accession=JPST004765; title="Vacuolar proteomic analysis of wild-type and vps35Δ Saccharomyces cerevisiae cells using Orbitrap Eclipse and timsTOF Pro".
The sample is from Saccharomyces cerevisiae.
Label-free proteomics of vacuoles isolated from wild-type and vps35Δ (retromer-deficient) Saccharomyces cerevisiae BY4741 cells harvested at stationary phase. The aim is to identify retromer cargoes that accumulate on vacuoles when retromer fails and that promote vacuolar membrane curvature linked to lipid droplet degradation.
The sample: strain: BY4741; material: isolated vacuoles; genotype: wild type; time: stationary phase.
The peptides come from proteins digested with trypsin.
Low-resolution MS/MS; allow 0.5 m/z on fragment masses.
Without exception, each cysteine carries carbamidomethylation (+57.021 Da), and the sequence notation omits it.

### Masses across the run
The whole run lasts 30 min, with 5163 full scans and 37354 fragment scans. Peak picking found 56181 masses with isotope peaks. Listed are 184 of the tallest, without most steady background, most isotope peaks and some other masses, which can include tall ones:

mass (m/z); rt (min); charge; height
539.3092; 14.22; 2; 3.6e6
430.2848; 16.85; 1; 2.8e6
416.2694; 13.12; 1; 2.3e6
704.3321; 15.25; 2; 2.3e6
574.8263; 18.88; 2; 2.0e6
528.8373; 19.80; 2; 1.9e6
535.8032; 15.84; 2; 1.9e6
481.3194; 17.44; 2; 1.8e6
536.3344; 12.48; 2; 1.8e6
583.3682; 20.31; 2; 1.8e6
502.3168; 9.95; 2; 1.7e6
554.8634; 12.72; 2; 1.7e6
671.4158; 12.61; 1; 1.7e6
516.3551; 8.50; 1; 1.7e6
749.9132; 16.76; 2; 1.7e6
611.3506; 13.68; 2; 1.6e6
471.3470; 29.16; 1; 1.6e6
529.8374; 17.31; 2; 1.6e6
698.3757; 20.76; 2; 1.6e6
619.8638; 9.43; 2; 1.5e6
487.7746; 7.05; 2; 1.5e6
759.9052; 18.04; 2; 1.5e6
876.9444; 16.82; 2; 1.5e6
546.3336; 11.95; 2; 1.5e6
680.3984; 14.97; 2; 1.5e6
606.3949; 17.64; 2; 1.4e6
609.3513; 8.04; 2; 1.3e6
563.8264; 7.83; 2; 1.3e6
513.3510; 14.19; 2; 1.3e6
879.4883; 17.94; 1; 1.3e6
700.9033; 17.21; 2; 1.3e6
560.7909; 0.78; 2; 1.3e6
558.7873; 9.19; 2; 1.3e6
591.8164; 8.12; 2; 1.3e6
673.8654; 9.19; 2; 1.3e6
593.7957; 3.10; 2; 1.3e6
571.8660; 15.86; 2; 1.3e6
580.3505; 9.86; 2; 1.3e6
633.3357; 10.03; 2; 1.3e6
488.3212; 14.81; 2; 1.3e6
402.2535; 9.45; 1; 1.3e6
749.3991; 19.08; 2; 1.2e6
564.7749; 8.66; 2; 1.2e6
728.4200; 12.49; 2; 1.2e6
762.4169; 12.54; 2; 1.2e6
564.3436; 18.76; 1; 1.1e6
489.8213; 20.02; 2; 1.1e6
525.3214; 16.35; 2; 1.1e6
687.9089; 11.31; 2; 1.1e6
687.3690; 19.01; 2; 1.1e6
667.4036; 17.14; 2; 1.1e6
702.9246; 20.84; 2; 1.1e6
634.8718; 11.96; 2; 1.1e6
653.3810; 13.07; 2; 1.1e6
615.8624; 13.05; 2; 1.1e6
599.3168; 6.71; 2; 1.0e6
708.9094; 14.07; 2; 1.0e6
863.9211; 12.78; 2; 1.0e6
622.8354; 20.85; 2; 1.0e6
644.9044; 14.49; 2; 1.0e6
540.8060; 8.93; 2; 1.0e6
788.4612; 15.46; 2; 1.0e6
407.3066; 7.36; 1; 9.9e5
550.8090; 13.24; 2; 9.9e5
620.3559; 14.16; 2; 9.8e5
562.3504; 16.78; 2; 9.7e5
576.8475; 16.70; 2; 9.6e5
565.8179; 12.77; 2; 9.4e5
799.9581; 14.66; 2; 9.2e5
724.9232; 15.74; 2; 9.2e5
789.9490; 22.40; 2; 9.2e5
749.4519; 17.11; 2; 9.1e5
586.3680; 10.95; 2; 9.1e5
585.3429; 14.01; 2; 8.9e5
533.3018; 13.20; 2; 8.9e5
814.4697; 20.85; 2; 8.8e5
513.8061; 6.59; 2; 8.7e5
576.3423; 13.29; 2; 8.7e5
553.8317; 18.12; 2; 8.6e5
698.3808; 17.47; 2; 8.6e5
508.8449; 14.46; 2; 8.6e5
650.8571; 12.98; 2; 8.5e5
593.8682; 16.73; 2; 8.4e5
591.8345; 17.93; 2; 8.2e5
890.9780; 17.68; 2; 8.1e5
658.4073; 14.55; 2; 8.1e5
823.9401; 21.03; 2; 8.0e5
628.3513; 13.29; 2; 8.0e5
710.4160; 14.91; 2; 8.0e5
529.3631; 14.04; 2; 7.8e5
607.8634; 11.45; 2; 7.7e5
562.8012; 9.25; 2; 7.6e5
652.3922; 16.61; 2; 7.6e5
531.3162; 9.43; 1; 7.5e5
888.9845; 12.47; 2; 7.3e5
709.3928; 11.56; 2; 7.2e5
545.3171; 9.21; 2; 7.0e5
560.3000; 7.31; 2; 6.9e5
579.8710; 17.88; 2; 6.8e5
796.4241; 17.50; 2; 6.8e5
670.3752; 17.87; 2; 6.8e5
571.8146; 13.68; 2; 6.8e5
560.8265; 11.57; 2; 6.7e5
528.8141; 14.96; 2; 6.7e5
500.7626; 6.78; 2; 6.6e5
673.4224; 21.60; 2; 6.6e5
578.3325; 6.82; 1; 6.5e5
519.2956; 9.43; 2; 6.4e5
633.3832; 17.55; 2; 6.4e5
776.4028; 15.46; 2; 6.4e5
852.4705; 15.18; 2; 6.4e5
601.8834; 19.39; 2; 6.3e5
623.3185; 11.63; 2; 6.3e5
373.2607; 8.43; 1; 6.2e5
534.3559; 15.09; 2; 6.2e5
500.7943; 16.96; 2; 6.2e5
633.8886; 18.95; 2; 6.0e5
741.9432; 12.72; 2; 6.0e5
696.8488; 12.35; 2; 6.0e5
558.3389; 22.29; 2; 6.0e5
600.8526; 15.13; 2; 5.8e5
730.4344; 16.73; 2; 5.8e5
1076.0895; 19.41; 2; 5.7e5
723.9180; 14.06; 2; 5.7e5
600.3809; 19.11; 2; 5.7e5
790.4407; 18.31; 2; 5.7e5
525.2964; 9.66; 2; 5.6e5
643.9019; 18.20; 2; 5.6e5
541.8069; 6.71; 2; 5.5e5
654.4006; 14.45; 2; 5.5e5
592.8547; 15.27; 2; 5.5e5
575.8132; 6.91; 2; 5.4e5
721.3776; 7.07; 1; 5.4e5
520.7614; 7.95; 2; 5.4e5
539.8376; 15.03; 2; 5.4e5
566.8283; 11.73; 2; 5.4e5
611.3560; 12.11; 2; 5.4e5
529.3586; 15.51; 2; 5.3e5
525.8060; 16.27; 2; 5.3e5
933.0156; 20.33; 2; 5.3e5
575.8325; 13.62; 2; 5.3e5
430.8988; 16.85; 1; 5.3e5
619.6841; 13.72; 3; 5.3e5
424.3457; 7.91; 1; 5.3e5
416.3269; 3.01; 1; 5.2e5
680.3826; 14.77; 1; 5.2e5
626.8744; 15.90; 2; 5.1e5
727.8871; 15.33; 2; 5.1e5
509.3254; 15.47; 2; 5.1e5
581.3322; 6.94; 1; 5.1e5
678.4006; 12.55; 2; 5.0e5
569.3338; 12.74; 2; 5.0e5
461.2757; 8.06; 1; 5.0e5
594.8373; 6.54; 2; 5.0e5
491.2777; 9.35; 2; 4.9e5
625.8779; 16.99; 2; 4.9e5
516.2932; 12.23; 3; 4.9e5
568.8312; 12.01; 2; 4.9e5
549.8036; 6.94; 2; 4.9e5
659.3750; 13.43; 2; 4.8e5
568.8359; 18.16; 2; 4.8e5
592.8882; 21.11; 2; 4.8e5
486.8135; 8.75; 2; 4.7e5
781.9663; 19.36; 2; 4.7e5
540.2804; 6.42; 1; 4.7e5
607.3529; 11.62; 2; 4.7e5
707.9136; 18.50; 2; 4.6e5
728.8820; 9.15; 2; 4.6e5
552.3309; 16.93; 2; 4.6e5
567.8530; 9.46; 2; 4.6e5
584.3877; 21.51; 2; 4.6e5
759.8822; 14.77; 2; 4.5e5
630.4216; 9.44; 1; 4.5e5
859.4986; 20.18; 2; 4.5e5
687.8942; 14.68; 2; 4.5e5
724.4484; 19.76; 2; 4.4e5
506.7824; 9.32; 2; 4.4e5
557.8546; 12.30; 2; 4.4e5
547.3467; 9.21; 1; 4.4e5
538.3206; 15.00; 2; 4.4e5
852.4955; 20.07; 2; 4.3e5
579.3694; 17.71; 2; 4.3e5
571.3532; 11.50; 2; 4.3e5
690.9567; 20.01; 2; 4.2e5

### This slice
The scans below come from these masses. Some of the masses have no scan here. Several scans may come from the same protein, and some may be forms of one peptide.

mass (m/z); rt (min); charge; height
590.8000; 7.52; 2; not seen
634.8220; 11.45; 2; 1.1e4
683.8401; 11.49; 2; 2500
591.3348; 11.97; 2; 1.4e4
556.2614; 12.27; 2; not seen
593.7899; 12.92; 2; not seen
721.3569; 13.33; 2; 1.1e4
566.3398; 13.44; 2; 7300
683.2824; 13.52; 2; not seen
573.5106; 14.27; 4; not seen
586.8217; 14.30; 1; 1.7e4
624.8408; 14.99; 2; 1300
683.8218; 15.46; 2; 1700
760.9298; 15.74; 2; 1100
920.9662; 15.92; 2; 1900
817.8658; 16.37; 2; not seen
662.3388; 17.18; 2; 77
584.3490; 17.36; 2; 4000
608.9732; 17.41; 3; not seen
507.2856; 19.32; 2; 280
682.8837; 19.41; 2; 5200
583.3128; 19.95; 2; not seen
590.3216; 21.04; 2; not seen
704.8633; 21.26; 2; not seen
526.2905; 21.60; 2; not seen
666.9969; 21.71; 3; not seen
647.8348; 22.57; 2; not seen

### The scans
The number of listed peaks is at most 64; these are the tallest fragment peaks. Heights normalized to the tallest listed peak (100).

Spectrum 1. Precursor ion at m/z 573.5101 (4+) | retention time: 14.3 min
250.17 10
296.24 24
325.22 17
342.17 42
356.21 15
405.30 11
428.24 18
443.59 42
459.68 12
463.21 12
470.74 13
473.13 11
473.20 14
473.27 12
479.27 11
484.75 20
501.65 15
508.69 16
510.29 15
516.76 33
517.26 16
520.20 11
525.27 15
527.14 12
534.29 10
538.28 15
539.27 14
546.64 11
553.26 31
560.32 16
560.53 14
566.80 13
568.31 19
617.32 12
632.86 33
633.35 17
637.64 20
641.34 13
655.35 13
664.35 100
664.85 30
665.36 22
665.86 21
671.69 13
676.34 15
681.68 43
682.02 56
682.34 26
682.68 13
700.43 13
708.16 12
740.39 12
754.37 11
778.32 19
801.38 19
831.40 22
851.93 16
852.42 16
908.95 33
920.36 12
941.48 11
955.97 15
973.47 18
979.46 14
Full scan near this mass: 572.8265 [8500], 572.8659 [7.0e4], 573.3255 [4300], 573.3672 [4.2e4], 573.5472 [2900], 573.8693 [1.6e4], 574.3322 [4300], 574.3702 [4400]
Interpretation: TFPEDPNYPVVHDYTM[+15.9949]GHR
Estimated probability: 90%
From: Vacuole membrane protein HFL1 (HFL1, P36142)
Fragment matches: 443.59 -> y11+++, 516.76 -> y8++, 617.32 -> y5, 664.35 -> y11++, 682.02 -> y17+++, 801.38 -> b7, 908.95 -> y15++, 973.47 -> y16++

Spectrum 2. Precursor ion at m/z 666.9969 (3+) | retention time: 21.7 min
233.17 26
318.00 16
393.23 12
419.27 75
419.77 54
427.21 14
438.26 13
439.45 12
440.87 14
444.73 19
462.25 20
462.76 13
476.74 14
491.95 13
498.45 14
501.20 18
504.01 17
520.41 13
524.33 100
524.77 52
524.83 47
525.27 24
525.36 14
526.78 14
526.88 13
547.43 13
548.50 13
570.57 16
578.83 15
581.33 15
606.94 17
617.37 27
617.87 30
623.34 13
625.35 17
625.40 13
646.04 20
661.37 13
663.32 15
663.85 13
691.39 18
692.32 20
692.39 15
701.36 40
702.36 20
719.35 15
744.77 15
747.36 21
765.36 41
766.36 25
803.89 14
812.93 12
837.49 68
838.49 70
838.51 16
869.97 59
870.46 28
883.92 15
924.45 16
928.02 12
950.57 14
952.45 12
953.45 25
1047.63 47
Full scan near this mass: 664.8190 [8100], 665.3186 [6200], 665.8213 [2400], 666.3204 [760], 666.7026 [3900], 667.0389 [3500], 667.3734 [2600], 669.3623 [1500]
Interpretation: M[+15.9949]IGFN[+0.9840]GEWPLPDIHVEK
Estimated probability: 60%
Alternative assignments: M[+15.9949]IGFNGEWPLPDIHVEK at M+1 10%
Either deamidation, or the instrument picked a heavier isotope.
From: Iron transport multicopper oxidase FET5 (FET5, P43561), if the peptide is right
Fragment matches, taking the likeliest candidate: 233.17 -> a2 or b4++, 318.00 -> b3 or y8+++, 419.27 -> y7++, 476.74 -> b8++, 524.33 -> y9++, 617.37 -> y10++, 625.35 -> y5, 812.93 -> b14++, 837.49 -> y7, 869.97 -> y15++, 950.57 -> y8, 952.45 -> b8, 1047.63 -> y9

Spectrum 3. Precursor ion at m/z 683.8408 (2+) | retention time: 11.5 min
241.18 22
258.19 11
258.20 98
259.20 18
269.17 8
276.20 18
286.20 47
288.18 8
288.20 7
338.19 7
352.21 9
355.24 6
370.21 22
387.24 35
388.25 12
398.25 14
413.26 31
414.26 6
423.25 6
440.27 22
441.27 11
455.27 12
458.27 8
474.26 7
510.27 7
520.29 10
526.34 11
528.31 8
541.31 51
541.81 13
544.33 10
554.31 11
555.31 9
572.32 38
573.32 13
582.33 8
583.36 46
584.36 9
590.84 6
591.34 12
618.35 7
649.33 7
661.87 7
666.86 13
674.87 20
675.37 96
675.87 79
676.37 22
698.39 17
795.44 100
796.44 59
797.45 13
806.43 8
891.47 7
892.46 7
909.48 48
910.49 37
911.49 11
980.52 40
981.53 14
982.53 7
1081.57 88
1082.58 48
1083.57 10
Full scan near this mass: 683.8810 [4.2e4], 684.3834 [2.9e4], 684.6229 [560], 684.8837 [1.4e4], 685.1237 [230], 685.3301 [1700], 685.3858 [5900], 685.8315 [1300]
Interpretation: WVTANPDGLHEK
Estimated probability: 99%
From: Iron transport multicopper oxidase FET5 (FET5, P43561)
Fragment matches: 258.20 -> a2, 269.17 -> b2-NH3, 276.20 -> y2, 286.20 -> b2, 370.21 -> b3-NH3, 387.24 -> b3, 388.25 -> b3 M+1, 398.25 -> y7++, 413.26 -> y3, 414.26 -> y3 M+1, 440.27 -> b4-H2O, 455.27 -> y8++, 458.27 -> b4, 526.34 -> y4, 541.31 -> y10++, 544.33 -> a5, 554.31 -> b5-H2O, 572.32 -> b5, 573.32 -> b5 M+1, 583.36 -> y5, 584.36 -> y5 M+1, 590.84 -> y11++, 674.87 -> precursor-H2O++, 698.39 -> y6, 795.44 -> y7, 796.44 -> y7 M+1, 891.47 -> y8-H2O, 909.48 -> y8, 980.52 -> y9, 981.53 -> y9 M+1, 1081.57 -> y10, 1082.58 -> y10 M+1

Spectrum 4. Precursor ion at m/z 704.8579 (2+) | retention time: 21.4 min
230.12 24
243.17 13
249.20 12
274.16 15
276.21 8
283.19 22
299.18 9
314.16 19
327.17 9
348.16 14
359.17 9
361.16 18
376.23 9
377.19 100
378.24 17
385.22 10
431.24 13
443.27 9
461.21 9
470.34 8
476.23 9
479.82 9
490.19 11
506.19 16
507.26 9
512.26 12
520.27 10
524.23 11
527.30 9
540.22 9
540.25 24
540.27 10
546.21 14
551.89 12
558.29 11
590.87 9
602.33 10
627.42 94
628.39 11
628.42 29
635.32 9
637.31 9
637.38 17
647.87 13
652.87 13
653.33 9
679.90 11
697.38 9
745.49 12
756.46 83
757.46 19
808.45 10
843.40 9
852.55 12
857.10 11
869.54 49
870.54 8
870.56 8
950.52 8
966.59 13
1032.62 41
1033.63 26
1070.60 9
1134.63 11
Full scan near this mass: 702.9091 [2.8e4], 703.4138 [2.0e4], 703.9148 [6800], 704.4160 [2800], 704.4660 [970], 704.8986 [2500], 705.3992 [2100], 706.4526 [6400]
Interpretation: NDFYLEPLIER
Estimated probability: 99%
From: Iron transport multicopper oxidase FET5 (FET5, P43561)
Fragment matches: 230.12 -> b2, 359.17 -> b3-H2O, 377.19 -> b3, 378.24 -> b3 M+1, 512.26 -> a4, 540.25 -> b4, 627.42 -> y5, 628.39 -> y5 M+1, 635.32 -> b5-H2O, 647.87 -> y10++, 653.33 -> b5, 756.46 -> y6, 757.46 -> y6 M+1, 852.55 -> y7-NH3, 869.54 -> y7, 870.54 -> y7 M+1, 1032.62 -> y8, 1033.63 -> y8 M+1

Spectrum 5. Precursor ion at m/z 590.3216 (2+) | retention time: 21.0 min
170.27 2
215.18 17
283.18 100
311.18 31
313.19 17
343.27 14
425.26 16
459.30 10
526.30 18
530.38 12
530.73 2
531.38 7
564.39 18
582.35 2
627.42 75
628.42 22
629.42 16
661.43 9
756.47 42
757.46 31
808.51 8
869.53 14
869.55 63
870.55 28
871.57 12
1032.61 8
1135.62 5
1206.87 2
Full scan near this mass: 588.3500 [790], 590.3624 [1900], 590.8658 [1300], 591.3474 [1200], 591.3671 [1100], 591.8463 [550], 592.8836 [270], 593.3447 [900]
Compared with scan 4, the neutral mass is about 229.07 Da lighter. Shared peaks include that scan's y5, y6, y7 and y8. Shifted by that mass: scan 4's b4 to 311.18 (b2 here).
Interpretation: FYLEPLIER
Estimated probability: 99%
From: Iron transport multicopper oxidase FET5 (FET5, P43561)
Fragment matches: 283.18 -> a2, 311.18 -> b2, 530.38 -> y4, 627.42 -> y5, 628.42 -> y5 M+1, 756.47 -> y6, 869.55 -> y7, 870.55 -> y7 M+1, 1032.61 -> y8

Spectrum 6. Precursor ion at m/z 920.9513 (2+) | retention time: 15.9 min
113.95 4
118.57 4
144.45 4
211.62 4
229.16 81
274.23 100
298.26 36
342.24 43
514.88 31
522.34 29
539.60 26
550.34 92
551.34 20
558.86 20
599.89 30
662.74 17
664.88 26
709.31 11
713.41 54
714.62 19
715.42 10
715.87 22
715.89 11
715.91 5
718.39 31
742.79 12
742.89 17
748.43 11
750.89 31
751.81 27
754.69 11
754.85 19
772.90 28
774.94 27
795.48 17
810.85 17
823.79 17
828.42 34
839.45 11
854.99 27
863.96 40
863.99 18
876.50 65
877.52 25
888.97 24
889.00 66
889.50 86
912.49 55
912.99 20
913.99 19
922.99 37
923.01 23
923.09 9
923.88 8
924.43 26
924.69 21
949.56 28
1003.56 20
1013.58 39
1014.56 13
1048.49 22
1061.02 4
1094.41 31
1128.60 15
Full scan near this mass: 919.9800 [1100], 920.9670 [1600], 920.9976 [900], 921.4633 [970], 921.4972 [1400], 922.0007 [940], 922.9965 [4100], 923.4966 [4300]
Interpretation: DLLAHYDHQIVM[+15.9949]DVR
Estimated probability: 99%
From: Iron transport multicopper oxidase FET5 (FET5, P43561)
Fragment matches: 229.16 -> b2, 274.23 -> y2, 342.24 -> b3, 522.34 -> a5, 550.34 -> b5, 551.34 -> b5 M+1, 713.41 -> b6, 748.43 -> y6, 828.42 -> b7, 876.50 -> y7, 877.52 -> y7 M+1, 1013.58 -> y8, 1014.56 -> y8 M+1, 1128.60 -> y9

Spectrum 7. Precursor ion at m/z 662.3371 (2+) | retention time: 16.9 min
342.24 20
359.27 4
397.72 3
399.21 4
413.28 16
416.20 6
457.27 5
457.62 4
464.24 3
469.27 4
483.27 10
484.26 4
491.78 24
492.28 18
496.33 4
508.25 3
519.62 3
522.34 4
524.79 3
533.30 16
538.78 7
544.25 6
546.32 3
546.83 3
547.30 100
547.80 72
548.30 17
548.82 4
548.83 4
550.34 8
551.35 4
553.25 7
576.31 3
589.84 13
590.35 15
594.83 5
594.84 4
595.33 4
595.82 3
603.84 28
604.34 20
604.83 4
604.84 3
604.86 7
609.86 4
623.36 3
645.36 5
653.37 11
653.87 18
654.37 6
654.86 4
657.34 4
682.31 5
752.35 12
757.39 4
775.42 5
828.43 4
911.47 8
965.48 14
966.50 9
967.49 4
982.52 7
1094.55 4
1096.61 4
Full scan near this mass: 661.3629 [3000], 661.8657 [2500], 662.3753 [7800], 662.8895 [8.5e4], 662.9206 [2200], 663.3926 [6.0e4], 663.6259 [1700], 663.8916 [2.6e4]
Relative to scan 6, this peptide measures about 517.23 Da lighter. The peaks in common include scan 6's b3, b5 and b7. Moved by the same mass: scan 6's y7 to 359.27 (y3 here), y8 to 496.33 (y4 here).
Interpretation: DLLAHYDHQIV
Estimated probability: 99%
From: Iron transport multicopper oxidase FET5 (FET5, P43561)
Fragment matches: 342.24 -> b3, 359.27 -> y3, 413.28 -> b4, 491.78 -> y8++, 496.33 -> y4, 522.34 -> a5, 547.30 -> b9++, 550.34 -> b5, 551.35 -> b5 M+1, 603.84 -> b10++, 653.37 -> precursor-H2O++, 757.39 -> y6-NH3, 828.43 -> b7, 911.47 -> y7, 965.48 -> b8, 966.50 -> b8 M+1, 982.52 -> y8

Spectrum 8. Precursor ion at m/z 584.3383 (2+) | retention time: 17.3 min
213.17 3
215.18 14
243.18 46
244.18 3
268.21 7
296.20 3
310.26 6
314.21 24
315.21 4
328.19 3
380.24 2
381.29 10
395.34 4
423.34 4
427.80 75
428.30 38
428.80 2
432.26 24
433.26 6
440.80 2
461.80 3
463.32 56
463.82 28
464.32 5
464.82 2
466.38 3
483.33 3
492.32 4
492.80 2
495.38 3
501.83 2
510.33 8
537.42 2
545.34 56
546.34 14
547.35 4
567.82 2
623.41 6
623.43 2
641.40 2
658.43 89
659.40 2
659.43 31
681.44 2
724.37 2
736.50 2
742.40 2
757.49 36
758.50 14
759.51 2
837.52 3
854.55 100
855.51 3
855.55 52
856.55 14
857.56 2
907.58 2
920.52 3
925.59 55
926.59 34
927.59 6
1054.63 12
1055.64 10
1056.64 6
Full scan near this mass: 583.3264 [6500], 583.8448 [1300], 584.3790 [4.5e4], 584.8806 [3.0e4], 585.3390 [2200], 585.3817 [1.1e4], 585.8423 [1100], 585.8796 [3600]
Interpretation: IEAPVLLQER
Estimated probability: 99%
From: Iron transport multicopper oxidase FET5 (FET5, P43561)
Fragment matches: 215.18 -> a2, 243.18 -> b2, 296.20 -> b3-H2O, 314.21 -> b3, 427.80 -> y7++, 432.26 -> y3, 433.26 -> y3 M+1, 463.32 -> y8++, 492.32 -> b5-H2O, 510.33 -> b5, 545.34 -> y4, 546.34 -> y4 M+1, 623.41 -> b6, 641.40 -> y5-NH3, 658.43 -> y5, 659.40 -> y5 M+1, 736.50 -> b7, 757.49 -> y6, 758.50 -> y6 M+1, 837.52 -> y7-NH3, 854.55 -> y7, 855.51 -> y7 M+1, 907.58 -> y8-H2O, 925.59 -> y8, 926.59 -> y8 M+1, 1054.63 -> y9

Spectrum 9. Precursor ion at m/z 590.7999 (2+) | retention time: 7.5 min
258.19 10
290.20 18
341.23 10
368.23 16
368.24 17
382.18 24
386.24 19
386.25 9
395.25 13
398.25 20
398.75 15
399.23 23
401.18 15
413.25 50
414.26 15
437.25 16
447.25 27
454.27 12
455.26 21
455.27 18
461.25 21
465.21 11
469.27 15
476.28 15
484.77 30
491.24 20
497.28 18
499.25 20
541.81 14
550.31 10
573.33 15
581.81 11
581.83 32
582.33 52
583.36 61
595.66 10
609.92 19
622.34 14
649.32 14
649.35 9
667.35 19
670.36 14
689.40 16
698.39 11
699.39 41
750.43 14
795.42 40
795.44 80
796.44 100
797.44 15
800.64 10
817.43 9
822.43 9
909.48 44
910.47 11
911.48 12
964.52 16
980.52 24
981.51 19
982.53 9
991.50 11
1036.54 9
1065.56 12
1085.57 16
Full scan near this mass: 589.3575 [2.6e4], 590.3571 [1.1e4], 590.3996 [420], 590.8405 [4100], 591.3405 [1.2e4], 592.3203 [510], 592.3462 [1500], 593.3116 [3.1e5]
Compared with scan 3, the neutral mass is about 186.08 Da lighter. Recurring here: that scan's y3, y5, y6, y7, y7++, y8 and y9. Moved by the same mass: scan 3's b5 to 386.24 (b4 here).
Interpretation: VTANPDGLHEK
Estimated probability: 99%
From: Iron transport multicopper oxidase FET5 (FET5, P43561)
Fragment matches: 258.19 -> y2-H2O, 368.24 -> b4-H2O, 386.24 -> b4, 395.25 -> y3-H2O, 398.25 -> y7++, 413.25 -> y3, 414.26 -> y3 M+1, 455.26 -> y8++ or a5, 465.21 -> b5-H2O, 581.83 -> precursor-H2O++, 583.36 -> y5, 698.39 -> y6, 750.43 -> b8-H2O, 795.44 -> y7, 909.48 -> y8, 910.47 -> y8 M+1, 980.52 -> y9

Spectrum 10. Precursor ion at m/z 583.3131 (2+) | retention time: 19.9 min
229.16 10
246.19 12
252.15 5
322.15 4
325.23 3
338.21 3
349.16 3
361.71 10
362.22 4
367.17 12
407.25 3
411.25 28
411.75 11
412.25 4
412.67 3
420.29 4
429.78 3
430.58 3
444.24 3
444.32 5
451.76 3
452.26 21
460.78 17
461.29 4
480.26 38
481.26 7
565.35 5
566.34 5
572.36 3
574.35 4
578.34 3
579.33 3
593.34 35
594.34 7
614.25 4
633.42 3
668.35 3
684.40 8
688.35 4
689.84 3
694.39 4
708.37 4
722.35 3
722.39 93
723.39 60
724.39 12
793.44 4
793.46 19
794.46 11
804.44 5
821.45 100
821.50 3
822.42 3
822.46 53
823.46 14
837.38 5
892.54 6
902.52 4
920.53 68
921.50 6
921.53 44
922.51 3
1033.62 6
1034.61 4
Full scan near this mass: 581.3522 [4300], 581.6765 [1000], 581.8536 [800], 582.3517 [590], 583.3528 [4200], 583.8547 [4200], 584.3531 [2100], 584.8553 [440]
Interpretation: HNDIIEVVLN
Estimated probability: 99%
From: Iron transport multicopper oxidase FET5 (FET5, P43561)
Fragment matches: 229.16 -> y2-NH3, 246.19 -> y2, 252.15 -> b2, 349.16 -> b3-H2O, 361.71 -> b6++, 367.17 -> b3, 411.25 -> b7++, 444.32 -> y4, 452.26 -> a4, 460.78 -> b8++, 480.26 -> b4, 481.26 -> b4 M+1, 565.35 -> a5, 574.35 -> precursor-H2O++, 593.34 -> b5, 594.34 -> b5 M+1, 668.35 -> y6-H2O, 694.39 -> a6, 722.39 -> b6, 793.46 -> a7, 804.44 -> b7-NH3, 821.45 -> b7, 892.54 -> a8, 902.52 -> b8-H2O, 920.53 -> b8, 921.50 -> b8 M+1, 1033.62 -> b9, 1034.61 -> b9 M+1

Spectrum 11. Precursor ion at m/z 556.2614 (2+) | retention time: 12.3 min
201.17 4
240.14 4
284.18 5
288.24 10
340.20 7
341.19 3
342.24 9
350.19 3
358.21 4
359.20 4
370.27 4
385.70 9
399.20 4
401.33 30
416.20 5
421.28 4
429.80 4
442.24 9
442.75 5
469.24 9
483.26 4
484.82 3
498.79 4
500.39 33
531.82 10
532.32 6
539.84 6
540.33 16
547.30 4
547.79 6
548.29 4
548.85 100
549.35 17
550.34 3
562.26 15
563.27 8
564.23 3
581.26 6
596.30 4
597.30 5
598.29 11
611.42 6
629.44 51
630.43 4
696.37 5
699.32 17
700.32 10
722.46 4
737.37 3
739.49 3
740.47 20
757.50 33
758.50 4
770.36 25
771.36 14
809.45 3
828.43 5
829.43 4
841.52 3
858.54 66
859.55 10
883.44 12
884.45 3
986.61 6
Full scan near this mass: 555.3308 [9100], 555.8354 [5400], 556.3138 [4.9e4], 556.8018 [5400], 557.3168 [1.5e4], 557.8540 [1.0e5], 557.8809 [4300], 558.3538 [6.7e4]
Relative to scan 7, this peptide measures about 212.15 Da lighter. Recurring here: that scan's b3, b5 and b7. Shifted by that mass, divided by the ion's charge: that scan's y4 to 284.18 (y2 here), y7 to 699.32 (y5 here), y8 to 770.36 (y6 here), y8++ to 385.70 (y6++ here).
Interpretation: DLLAHYDHQ
Estimated probability: 99%
From: Iron transport multicopper oxidase FET5 (FET5, P43561)
Fragment matches: 201.17 -> a2, 284.18 -> y2, 342.24 -> b3, 350.19 -> y5++, 385.70 -> y6++, 399.20 -> y3, 442.24 -> y7++, 498.79 -> y8++, 532.32 -> b5-H2O, 547.30 -> precursor-H2O++, 550.34 -> b5, 562.26 -> y4, 699.32 -> y5, 700.32 -> y5 M+1, 770.36 -> y6, 771.36 -> y6 M+1, 828.43 -> b7, 883.44 -> y7, 884.45 -> y7 M+1

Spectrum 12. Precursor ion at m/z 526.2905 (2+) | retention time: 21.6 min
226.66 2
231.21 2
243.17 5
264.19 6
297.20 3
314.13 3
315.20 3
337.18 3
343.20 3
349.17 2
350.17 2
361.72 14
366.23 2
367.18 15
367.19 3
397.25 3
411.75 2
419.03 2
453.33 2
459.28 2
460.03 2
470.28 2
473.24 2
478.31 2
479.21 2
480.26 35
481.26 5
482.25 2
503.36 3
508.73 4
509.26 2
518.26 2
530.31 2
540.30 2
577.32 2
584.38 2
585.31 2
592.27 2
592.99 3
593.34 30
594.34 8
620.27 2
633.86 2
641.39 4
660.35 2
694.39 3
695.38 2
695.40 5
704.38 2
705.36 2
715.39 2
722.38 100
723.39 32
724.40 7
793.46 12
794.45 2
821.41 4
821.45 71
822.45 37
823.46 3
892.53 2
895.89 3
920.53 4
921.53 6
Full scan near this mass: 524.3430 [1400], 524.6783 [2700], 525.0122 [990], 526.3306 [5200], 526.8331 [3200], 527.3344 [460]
Compared with scan 10, this peptide measures about 114.05 Da lighter. Shared peaks include scan 10's b3, b4, b5, b6, b6++, b7 and b8.
Interpretation: HNDIIEVVL
Estimated probability: 99%
From: Iron transport multicopper oxidase FET5 (FET5, P43561)
Fragment matches: 231.21 -> y2, 349.17 -> b3-H2O, 350.17 -> b3-NH3, 361.72 -> b6++, 367.18 -> b3, 480.26 -> b4, 481.26 -> b4 M+1, 593.34 -> b5, 594.34 -> b5 M+1, 694.39 -> a6, 704.38 -> b6-H2O, 722.38 -> b6, 723.39 -> b6 M+1, 793.46 -> a7, 821.45 -> b7, 822.45 -> b7 M+1, 892.53 -> a8, 920.53 -> b8

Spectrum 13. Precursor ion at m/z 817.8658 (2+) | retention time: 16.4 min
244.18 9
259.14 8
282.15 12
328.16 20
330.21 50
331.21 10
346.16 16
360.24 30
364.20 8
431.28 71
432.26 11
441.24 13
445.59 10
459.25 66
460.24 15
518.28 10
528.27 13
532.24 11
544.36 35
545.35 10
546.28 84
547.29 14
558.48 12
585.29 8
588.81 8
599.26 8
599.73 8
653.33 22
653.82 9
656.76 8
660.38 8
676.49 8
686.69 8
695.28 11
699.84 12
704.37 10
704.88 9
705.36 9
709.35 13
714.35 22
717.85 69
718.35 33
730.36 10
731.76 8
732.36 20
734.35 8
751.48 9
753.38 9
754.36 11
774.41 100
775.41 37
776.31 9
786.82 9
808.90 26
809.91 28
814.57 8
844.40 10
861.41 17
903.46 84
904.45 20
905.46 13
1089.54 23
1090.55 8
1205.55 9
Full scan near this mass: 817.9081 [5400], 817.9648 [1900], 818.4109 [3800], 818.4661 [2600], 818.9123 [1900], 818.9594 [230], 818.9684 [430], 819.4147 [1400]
Interpretation: SIEESWEDDIAGQR
Estimated probability: 99%
From: Vacuole membrane protein HFL1 (HFL1, P36142)
Fragment matches: 330.21 -> b3, 360.24 -> y3, 431.28 -> y4, 432.26 -> y4 M+1, 441.24 -> b4-H2O, 459.25 -> b4, 460.24 -> b4 M+1, 518.28 -> a5, 528.27 -> b5-H2O, 544.36 -> y5, 545.35 -> y5 M+1, 546.28 -> b5, 547.29 -> b5 M+1, 588.81 -> y10++, 653.33 -> y11++, 704.37 -> a6, 714.35 -> b6-H2O, 717.85 -> y12++, 732.36 -> b6, 774.41 -> y7, 775.41 -> y7 M+1, 808.90 -> precursor-H2O++, 861.41 -> b7, 903.46 -> y8, 904.45 -> y8 M+1, 1089.54 -> y9, 1090.55 -> y9 M+1

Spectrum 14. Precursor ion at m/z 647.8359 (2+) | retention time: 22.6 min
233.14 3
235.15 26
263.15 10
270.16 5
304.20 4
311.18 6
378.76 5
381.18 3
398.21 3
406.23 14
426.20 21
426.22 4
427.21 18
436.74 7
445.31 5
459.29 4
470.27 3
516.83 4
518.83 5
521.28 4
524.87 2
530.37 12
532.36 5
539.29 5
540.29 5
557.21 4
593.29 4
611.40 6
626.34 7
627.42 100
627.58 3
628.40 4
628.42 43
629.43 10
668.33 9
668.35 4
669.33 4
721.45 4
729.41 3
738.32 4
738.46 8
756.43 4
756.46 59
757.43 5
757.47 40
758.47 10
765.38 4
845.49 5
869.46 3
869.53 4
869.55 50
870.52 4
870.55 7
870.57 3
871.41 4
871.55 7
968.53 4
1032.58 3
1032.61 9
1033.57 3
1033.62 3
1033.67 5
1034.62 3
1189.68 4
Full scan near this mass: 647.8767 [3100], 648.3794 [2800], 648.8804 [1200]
Relative to scan 4, this peptide measures about 114.04 Da lighter. Shared peaks include scan 4's y5, y6, y7 and y8. Moved by the same mass: scan 4's b3 to 263.15 (b2 here), b4 to 426.20 (b3 here), b5 to 539.29 (b4 here).
Interpretation: DFYLEPLIER
Estimated probability: 99%
From: Iron transport multicopper oxidase FET5 (FET5, P43561)
Fragment matches: 235.15 -> a2, 263.15 -> b2, 304.20 -> y2, 378.76 -> y6++, 398.21 -> a3, 426.20 -> b3, 516.83 -> y8++, 521.28 -> b4-H2O, 530.37 -> y4, 539.29 -> b4, 627.42 -> y5, 668.33 -> b5, 738.46 -> y6-H2O, 756.46 -> y6, 757.43 -> y6 M+1, 765.38 -> b6, 869.55 -> y7, 870.52 -> y7 M+1, 1032.61 -> y8, 1033.57 -> y8 M+1

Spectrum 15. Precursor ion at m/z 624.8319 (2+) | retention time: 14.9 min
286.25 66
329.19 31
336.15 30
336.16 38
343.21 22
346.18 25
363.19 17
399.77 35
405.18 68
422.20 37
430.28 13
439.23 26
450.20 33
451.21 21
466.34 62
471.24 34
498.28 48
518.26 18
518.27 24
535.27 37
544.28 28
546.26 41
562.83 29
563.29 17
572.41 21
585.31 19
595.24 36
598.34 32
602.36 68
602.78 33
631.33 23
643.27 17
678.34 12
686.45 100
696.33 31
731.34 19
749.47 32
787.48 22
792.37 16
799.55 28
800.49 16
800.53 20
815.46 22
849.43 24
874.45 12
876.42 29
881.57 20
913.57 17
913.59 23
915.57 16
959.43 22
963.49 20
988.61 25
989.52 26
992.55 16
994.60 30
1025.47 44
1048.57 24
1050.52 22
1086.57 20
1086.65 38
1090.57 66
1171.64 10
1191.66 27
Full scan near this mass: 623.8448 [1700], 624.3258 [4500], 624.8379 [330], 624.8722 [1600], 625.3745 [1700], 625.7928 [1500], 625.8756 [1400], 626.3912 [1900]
Interpretation: YGDNINAQLLK
Estimated probability: 99%
From: Iron transport multicopper oxidase FET5 (FET5, P43561)
Fragment matches: 336.16 -> b3, 422.20 -> a4, 450.20 -> b4, 546.26 -> b5-NH3, 563.29 -> b5, 572.41 -> y5, 686.45 -> y6, 731.34 -> b7-NH3, 799.55 -> y7, 800.49 -> y7 M+1, 876.42 -> b8, 913.59 -> y8, 989.52 -> b9

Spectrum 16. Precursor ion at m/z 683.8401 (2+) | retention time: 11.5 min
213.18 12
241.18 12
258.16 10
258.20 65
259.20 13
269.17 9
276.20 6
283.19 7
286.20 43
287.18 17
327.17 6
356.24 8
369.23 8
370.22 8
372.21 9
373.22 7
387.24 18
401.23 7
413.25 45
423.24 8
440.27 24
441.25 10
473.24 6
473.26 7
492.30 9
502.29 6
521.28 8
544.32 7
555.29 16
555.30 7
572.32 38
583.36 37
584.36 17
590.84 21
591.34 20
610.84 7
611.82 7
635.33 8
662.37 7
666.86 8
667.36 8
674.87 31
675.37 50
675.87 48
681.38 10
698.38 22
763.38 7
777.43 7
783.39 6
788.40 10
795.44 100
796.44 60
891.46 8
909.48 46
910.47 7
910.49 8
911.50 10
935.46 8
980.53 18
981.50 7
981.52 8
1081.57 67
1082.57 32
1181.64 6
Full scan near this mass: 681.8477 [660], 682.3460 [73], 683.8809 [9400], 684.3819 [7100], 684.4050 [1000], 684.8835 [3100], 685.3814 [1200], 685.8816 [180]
Same precursor as scan 3 and at about the same time. Shared peaks include that scan's y3, y5, y6, y7, y8, y9, y10 and y11++.
Interpretation: WVTANPDGLHEK
Estimated probability: 99%
From: Iron transport multicopper oxidase FET5 (FET5, P43561)
Fragment matches: 258.20 -> a2, 269.17 -> b2-NH3, 276.20 -> y2, 286.20 -> b2, 369.23 -> b3-H2O, 370.22 -> b3-NH3, 387.24 -> b3, 413.25 -> y3, 440.27 -> b4-H2O, 441.25 -> b4-H2O M+1, 544.32 -> a5, 555.29 -> b5-NH3, 572.32 -> b5, 583.36 -> y5, 584.36 -> y5 M+1, 590.84 -> y11++, 610.84 -> b11++, 674.87 -> precursor-H2O++, 681.38 -> y6-NH3, 698.38 -> y6, 777.43 -> y7-H2O, 795.44 -> y7, 796.44 -> y7 M+1, 891.46 -> y8-H2O, 909.48 -> y8, 910.47 -> y8 M+1, 980.53 -> y9, 981.50 -> y9 M+1, 1081.57 -> y10, 1082.57 -> y10 M+1

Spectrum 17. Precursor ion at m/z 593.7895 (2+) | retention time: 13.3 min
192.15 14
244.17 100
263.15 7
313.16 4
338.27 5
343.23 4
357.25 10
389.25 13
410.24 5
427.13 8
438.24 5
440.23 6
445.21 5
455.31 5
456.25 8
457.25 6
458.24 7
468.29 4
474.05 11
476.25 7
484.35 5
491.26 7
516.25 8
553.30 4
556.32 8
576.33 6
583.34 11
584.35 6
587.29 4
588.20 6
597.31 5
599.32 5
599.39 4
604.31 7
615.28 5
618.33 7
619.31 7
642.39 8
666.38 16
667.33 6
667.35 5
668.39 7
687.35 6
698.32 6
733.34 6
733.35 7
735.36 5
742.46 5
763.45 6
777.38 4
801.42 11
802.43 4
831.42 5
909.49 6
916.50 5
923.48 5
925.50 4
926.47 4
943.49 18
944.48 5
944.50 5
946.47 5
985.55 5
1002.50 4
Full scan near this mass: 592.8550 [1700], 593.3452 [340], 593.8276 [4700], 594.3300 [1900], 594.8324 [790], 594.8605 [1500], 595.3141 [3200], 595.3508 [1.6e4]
Interpretation: YNPTGAEPIPQ
Estimated probability: 99%
From: Iron transport multicopper oxidase FET5 (FET5, P43561) (or a close relative)
Fragment matches: 244.17 -> y2, 357.25 -> y3, 458.24 -> b4-H2O, 476.25 -> b4, 516.25 -> b5-NH3, 576.33 -> a6, 583.34 -> y5, 587.29 -> b6-NH3, 604.31 -> b6, 733.35 -> b7, 909.49 -> y9, 925.50 -> b9-H2O, 926.47 -> b9-NH3, 943.49 -> b9, 944.48 -> b9 M+1

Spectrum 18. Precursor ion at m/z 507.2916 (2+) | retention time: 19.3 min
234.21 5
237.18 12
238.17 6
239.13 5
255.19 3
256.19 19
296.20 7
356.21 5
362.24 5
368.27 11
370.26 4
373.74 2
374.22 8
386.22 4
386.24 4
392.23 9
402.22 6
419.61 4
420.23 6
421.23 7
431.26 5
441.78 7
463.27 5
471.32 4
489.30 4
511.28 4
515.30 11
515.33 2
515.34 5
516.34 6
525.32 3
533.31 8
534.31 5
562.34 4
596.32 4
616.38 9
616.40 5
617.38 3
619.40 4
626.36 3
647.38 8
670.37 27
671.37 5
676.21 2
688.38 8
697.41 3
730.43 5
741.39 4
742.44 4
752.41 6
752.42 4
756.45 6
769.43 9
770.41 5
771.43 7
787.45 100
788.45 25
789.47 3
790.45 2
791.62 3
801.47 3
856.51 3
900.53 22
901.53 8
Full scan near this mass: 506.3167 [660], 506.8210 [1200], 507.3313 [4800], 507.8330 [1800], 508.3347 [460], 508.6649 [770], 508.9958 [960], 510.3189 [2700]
Interpretation: IIGNTFIHV
Estimated probability: 99%
From: GMP synthase [glutamine-hydrolyzing] (GUA1, P38625)
Fragment matches: 237.18 -> y2-H2O, 255.19 -> y2, 256.19 -> a3, 368.27 -> y3, 515.30 -> y4, 616.38 -> y5, 730.43 -> y6, 741.39 -> b7-H2O, 769.43 -> y7-H2O, 787.45 -> y7, 788.45 -> y7 M+1, 900.53 -> y8, 901.53 -> y8 M+1

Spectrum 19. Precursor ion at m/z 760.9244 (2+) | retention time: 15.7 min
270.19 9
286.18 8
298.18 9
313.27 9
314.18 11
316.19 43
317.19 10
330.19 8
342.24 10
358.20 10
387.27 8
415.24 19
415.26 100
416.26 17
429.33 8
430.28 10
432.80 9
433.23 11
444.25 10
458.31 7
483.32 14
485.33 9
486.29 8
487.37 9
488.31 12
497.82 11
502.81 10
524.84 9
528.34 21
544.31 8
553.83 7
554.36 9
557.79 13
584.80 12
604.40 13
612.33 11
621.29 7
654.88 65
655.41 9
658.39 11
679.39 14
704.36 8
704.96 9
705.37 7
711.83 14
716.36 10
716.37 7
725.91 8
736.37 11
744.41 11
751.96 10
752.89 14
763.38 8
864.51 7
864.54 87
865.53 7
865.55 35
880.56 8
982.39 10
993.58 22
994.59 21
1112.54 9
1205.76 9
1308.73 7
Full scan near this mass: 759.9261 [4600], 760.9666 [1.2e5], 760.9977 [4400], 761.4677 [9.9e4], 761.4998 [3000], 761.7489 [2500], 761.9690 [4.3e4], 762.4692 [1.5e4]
Interpretation: DTVVLEPSGHVVLR
Estimated probability: 90%
From: Iron transport multicopper oxidase FET5 (FET5, P43561)
Fragment matches: 270.19 -> y2-H2O, 298.18 -> b3-H2O, 316.19 -> b3, 387.27 -> y3, 415.26 -> b4, 416.26 -> b4 M+1, 432.80 -> y8++, 528.34 -> b5, 553.83 -> y10++, 736.37 -> b7-H2O, 751.96 -> precursor-H2O++, 864.54 -> y8, 865.53 -> y8 M+1, 880.56 -> b9-H2O, 993.58 -> y9, 1205.76 -> y11

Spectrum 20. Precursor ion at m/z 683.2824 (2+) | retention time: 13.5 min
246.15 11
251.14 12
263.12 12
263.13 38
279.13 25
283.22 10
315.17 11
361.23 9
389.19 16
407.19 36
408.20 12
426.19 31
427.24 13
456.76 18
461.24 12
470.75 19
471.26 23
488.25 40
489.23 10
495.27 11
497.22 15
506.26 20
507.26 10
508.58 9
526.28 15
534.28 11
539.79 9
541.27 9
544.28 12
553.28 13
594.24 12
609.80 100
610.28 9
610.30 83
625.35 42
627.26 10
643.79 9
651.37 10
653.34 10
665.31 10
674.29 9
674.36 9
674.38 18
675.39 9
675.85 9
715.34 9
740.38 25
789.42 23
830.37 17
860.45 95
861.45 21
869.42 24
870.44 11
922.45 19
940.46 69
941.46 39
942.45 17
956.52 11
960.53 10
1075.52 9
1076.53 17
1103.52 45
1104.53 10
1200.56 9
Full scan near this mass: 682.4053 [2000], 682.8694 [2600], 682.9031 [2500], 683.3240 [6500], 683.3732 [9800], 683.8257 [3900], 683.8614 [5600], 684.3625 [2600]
Interpretation: SPGFHVDEAYDE
Estimated probability: 99%
From: Iron transport multicopper oxidase FET5 (FET5, P43561)
Fragment matches: 263.13 -> y2, 361.23 -> a4, 389.19 -> b4, 426.19 -> y3, 497.22 -> y4, 526.28 -> b5, 609.80 -> b11++, 625.35 -> b6, 674.38 -> precursor-H2O++, 740.38 -> b7, 869.42 -> b8, 870.44 -> b8 M+1, 922.45 -> b9-H2O, 940.46 -> b9, 941.46 -> b9 M+1, 1075.52 -> a10, 1103.52 -> b10, 1104.53 -> b10 M+1, 1200.56 -> b11-H2O

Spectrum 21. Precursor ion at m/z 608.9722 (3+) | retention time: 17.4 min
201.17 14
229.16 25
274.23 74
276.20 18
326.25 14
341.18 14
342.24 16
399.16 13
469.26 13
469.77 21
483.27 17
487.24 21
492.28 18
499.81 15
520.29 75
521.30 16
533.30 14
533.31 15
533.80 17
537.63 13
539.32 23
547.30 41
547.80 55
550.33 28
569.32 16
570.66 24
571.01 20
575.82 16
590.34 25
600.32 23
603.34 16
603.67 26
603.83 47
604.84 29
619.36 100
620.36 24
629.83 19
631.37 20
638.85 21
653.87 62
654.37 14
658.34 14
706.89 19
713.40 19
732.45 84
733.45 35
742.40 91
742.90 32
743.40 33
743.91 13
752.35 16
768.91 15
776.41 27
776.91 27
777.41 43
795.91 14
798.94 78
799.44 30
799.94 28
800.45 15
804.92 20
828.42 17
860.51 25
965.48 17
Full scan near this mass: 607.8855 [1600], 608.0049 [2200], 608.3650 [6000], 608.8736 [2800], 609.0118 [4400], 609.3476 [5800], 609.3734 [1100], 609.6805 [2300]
Against scan 6, the neutral mass is about 15.99 Da lighter. The peaks in common include scan 6's b2, b3, b5, b6, b7 and y2. Moved by the same mass: scan 6's y6 to 732.45, y7 to 860.51.
Interpretation: DLLAHYDHQIVMDVR
Estimated probability: 99%
From: Iron transport multicopper oxidase FET5 (FET5, P43561)
Fragment matches: 201.17 -> a2, 229.16 -> b2, 274.23 -> y2, 342.24 -> b3, 483.27 -> b8++, 520.29 -> y4, 521.30 -> y4 M+1, 547.30 -> b9++, 550.33 -> b5, 603.83 -> b10++, 619.36 -> y5, 620.36 -> y5 M+1, 706.89 -> y11++, 713.40 -> b6, 732.45 -> y6, 733.45 -> y6 M+1, 742.40 -> y12++, 776.41 -> b13++, 798.94 -> y13++, 828.42 -> b7, 860.51 -> y7, 965.48 -> b8

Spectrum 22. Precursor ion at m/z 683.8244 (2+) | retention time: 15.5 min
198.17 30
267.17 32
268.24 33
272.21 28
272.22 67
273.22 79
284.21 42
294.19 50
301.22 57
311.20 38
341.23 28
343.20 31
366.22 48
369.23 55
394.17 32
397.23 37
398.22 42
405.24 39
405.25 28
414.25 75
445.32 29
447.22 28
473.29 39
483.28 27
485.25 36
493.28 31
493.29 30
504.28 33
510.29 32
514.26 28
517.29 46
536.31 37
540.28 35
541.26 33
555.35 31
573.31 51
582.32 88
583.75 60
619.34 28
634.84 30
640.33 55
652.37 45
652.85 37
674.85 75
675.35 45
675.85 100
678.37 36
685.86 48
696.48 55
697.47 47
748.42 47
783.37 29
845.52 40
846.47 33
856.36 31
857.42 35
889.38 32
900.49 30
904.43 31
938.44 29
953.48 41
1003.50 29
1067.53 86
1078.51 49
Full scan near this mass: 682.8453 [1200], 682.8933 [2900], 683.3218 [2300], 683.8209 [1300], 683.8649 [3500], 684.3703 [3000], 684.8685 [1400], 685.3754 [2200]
Interpretation: WLNSPEFAQM[+15.9949]K
Estimated probability: 99%
From: Protein SNQ2 (SNQ2, P32568)
Fragment matches: 272.22 -> a2, 294.19 -> y2, 397.23 -> b3-NH3, 405.25 -> y3-NH3, 414.25 -> b3, 483.28 -> b4-H2O, 493.28 -> y4, 640.33 -> y5, 674.85 -> precursor-H2O++, 953.48 -> y8, 1067.53 -> y9

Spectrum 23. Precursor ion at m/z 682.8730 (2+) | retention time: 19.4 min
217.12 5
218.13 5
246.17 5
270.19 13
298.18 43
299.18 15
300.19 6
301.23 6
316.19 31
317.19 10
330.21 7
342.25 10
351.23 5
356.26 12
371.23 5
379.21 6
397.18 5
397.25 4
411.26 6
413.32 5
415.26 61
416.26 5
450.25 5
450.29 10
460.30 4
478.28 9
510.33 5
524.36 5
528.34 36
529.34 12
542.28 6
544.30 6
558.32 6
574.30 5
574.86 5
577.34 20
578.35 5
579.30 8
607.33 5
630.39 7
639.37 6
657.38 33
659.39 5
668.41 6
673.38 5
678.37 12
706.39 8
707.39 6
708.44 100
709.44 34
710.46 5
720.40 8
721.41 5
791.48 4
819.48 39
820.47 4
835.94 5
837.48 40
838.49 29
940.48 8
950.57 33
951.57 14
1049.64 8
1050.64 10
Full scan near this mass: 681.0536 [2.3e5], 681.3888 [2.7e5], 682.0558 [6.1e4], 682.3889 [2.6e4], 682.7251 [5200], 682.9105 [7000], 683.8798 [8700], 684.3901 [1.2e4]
Against scan 19, the neutral mass is about 156.10 Da lighter. The peaks in common include scan 19's b3, b4 and b5. Moved by the same mass: that scan's y8 to 708.44 (y7 here), y9 to 837.48 (y8 here), y11 to 1049.64 (y10 here).
Interpretation: DTVVLEPSGHVVL
Estimated probability: 99%
From: Iron transport multicopper oxidase FET5 (FET5, P43561)
Fragment matches: 217.12 -> b2, 298.18 -> b3-H2O, 316.19 -> b3, 330.21 -> y3, 397.18 -> b4-H2O, 415.26 -> b4, 416.26 -> b4 M+1, 450.29 -> y4-NH3, 510.33 -> b5-H2O, 524.36 -> y5, 528.34 -> b5, 529.34 -> b5 M+1, 574.86 -> y11++, 639.37 -> b6-H2O, 657.38 -> b6, 708.44 -> y7, 709.44 -> y7 M+1, 837.48 -> y8, 950.57 -> y9, 951.57 -> y9 M+1, 1049.64 -> y10

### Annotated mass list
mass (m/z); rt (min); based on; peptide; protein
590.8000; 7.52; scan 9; VTANPDGLHEK; FET5
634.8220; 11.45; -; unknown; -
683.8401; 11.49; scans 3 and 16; WVTANPDGLHEK; FET5
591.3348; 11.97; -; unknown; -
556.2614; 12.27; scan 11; DLLAHYDHQ; FET5
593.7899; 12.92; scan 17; YNPTGAEPIPQ; FET5 (or a close relative)
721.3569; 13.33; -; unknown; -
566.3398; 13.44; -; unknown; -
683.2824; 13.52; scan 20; SPGFHVDEAYDE; FET5
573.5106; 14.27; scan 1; TFPEDPNYPVVHDYTM[+15.9949]GHR; HFL1
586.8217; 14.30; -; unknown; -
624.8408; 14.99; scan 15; YGDNINAQLLK; FET5
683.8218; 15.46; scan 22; WLNSPEFAQM[+15.9949]K; SNQ2
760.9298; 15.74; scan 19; DTVVLEPSGHVVLR; FET5
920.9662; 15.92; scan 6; DLLAHYDHQIVM[+15.9949]DVR; FET5
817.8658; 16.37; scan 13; SIEESWEDDIAGQR; HFL1
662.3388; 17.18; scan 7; DLLAHYDHQIV; FET5
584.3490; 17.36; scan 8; IEAPVLLQER; FET5
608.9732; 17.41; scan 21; DLLAHYDHQIVMDVR; FET5
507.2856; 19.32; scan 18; IIGNTFIHV; GUA1
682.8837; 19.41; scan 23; DTVVLEPSGHVVL; FET5
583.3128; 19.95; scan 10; HNDIIEVVLN; FET5
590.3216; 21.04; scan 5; FYLEPLIER; FET5
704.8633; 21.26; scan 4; NDFYLEPLIER; FET5
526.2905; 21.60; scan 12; HNDIIEVVL; FET5
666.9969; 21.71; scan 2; M[+15.9949]IGFN[+0.9840]GEWPLPDIHVEK (uncertain); FET5, if the peptide is right
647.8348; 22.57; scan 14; DFYLEPLIER; FET5

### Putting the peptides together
- Scans 1 and 13: 2 peptides of Vacuole membrane protein HFL1 (HFL1, P36142). These scans cover residues 366-398 of its 418 residues.
- Scans 3, 4, 5, 6, 7, 8, 9, 10, 11, 12, 14, 15, 16, 17, 19, 20, 21 and 23: 16 peptides of Iron transport multicopper oxidase FET5 (FET5, P43561). These scans cover residues 29-40, 181-191, 324-349, 391-411, 433-444, 471-484 and 512-521 of its 622 residues. 1 of the peptides could also come from a close relative. Scan 2 may belong here too.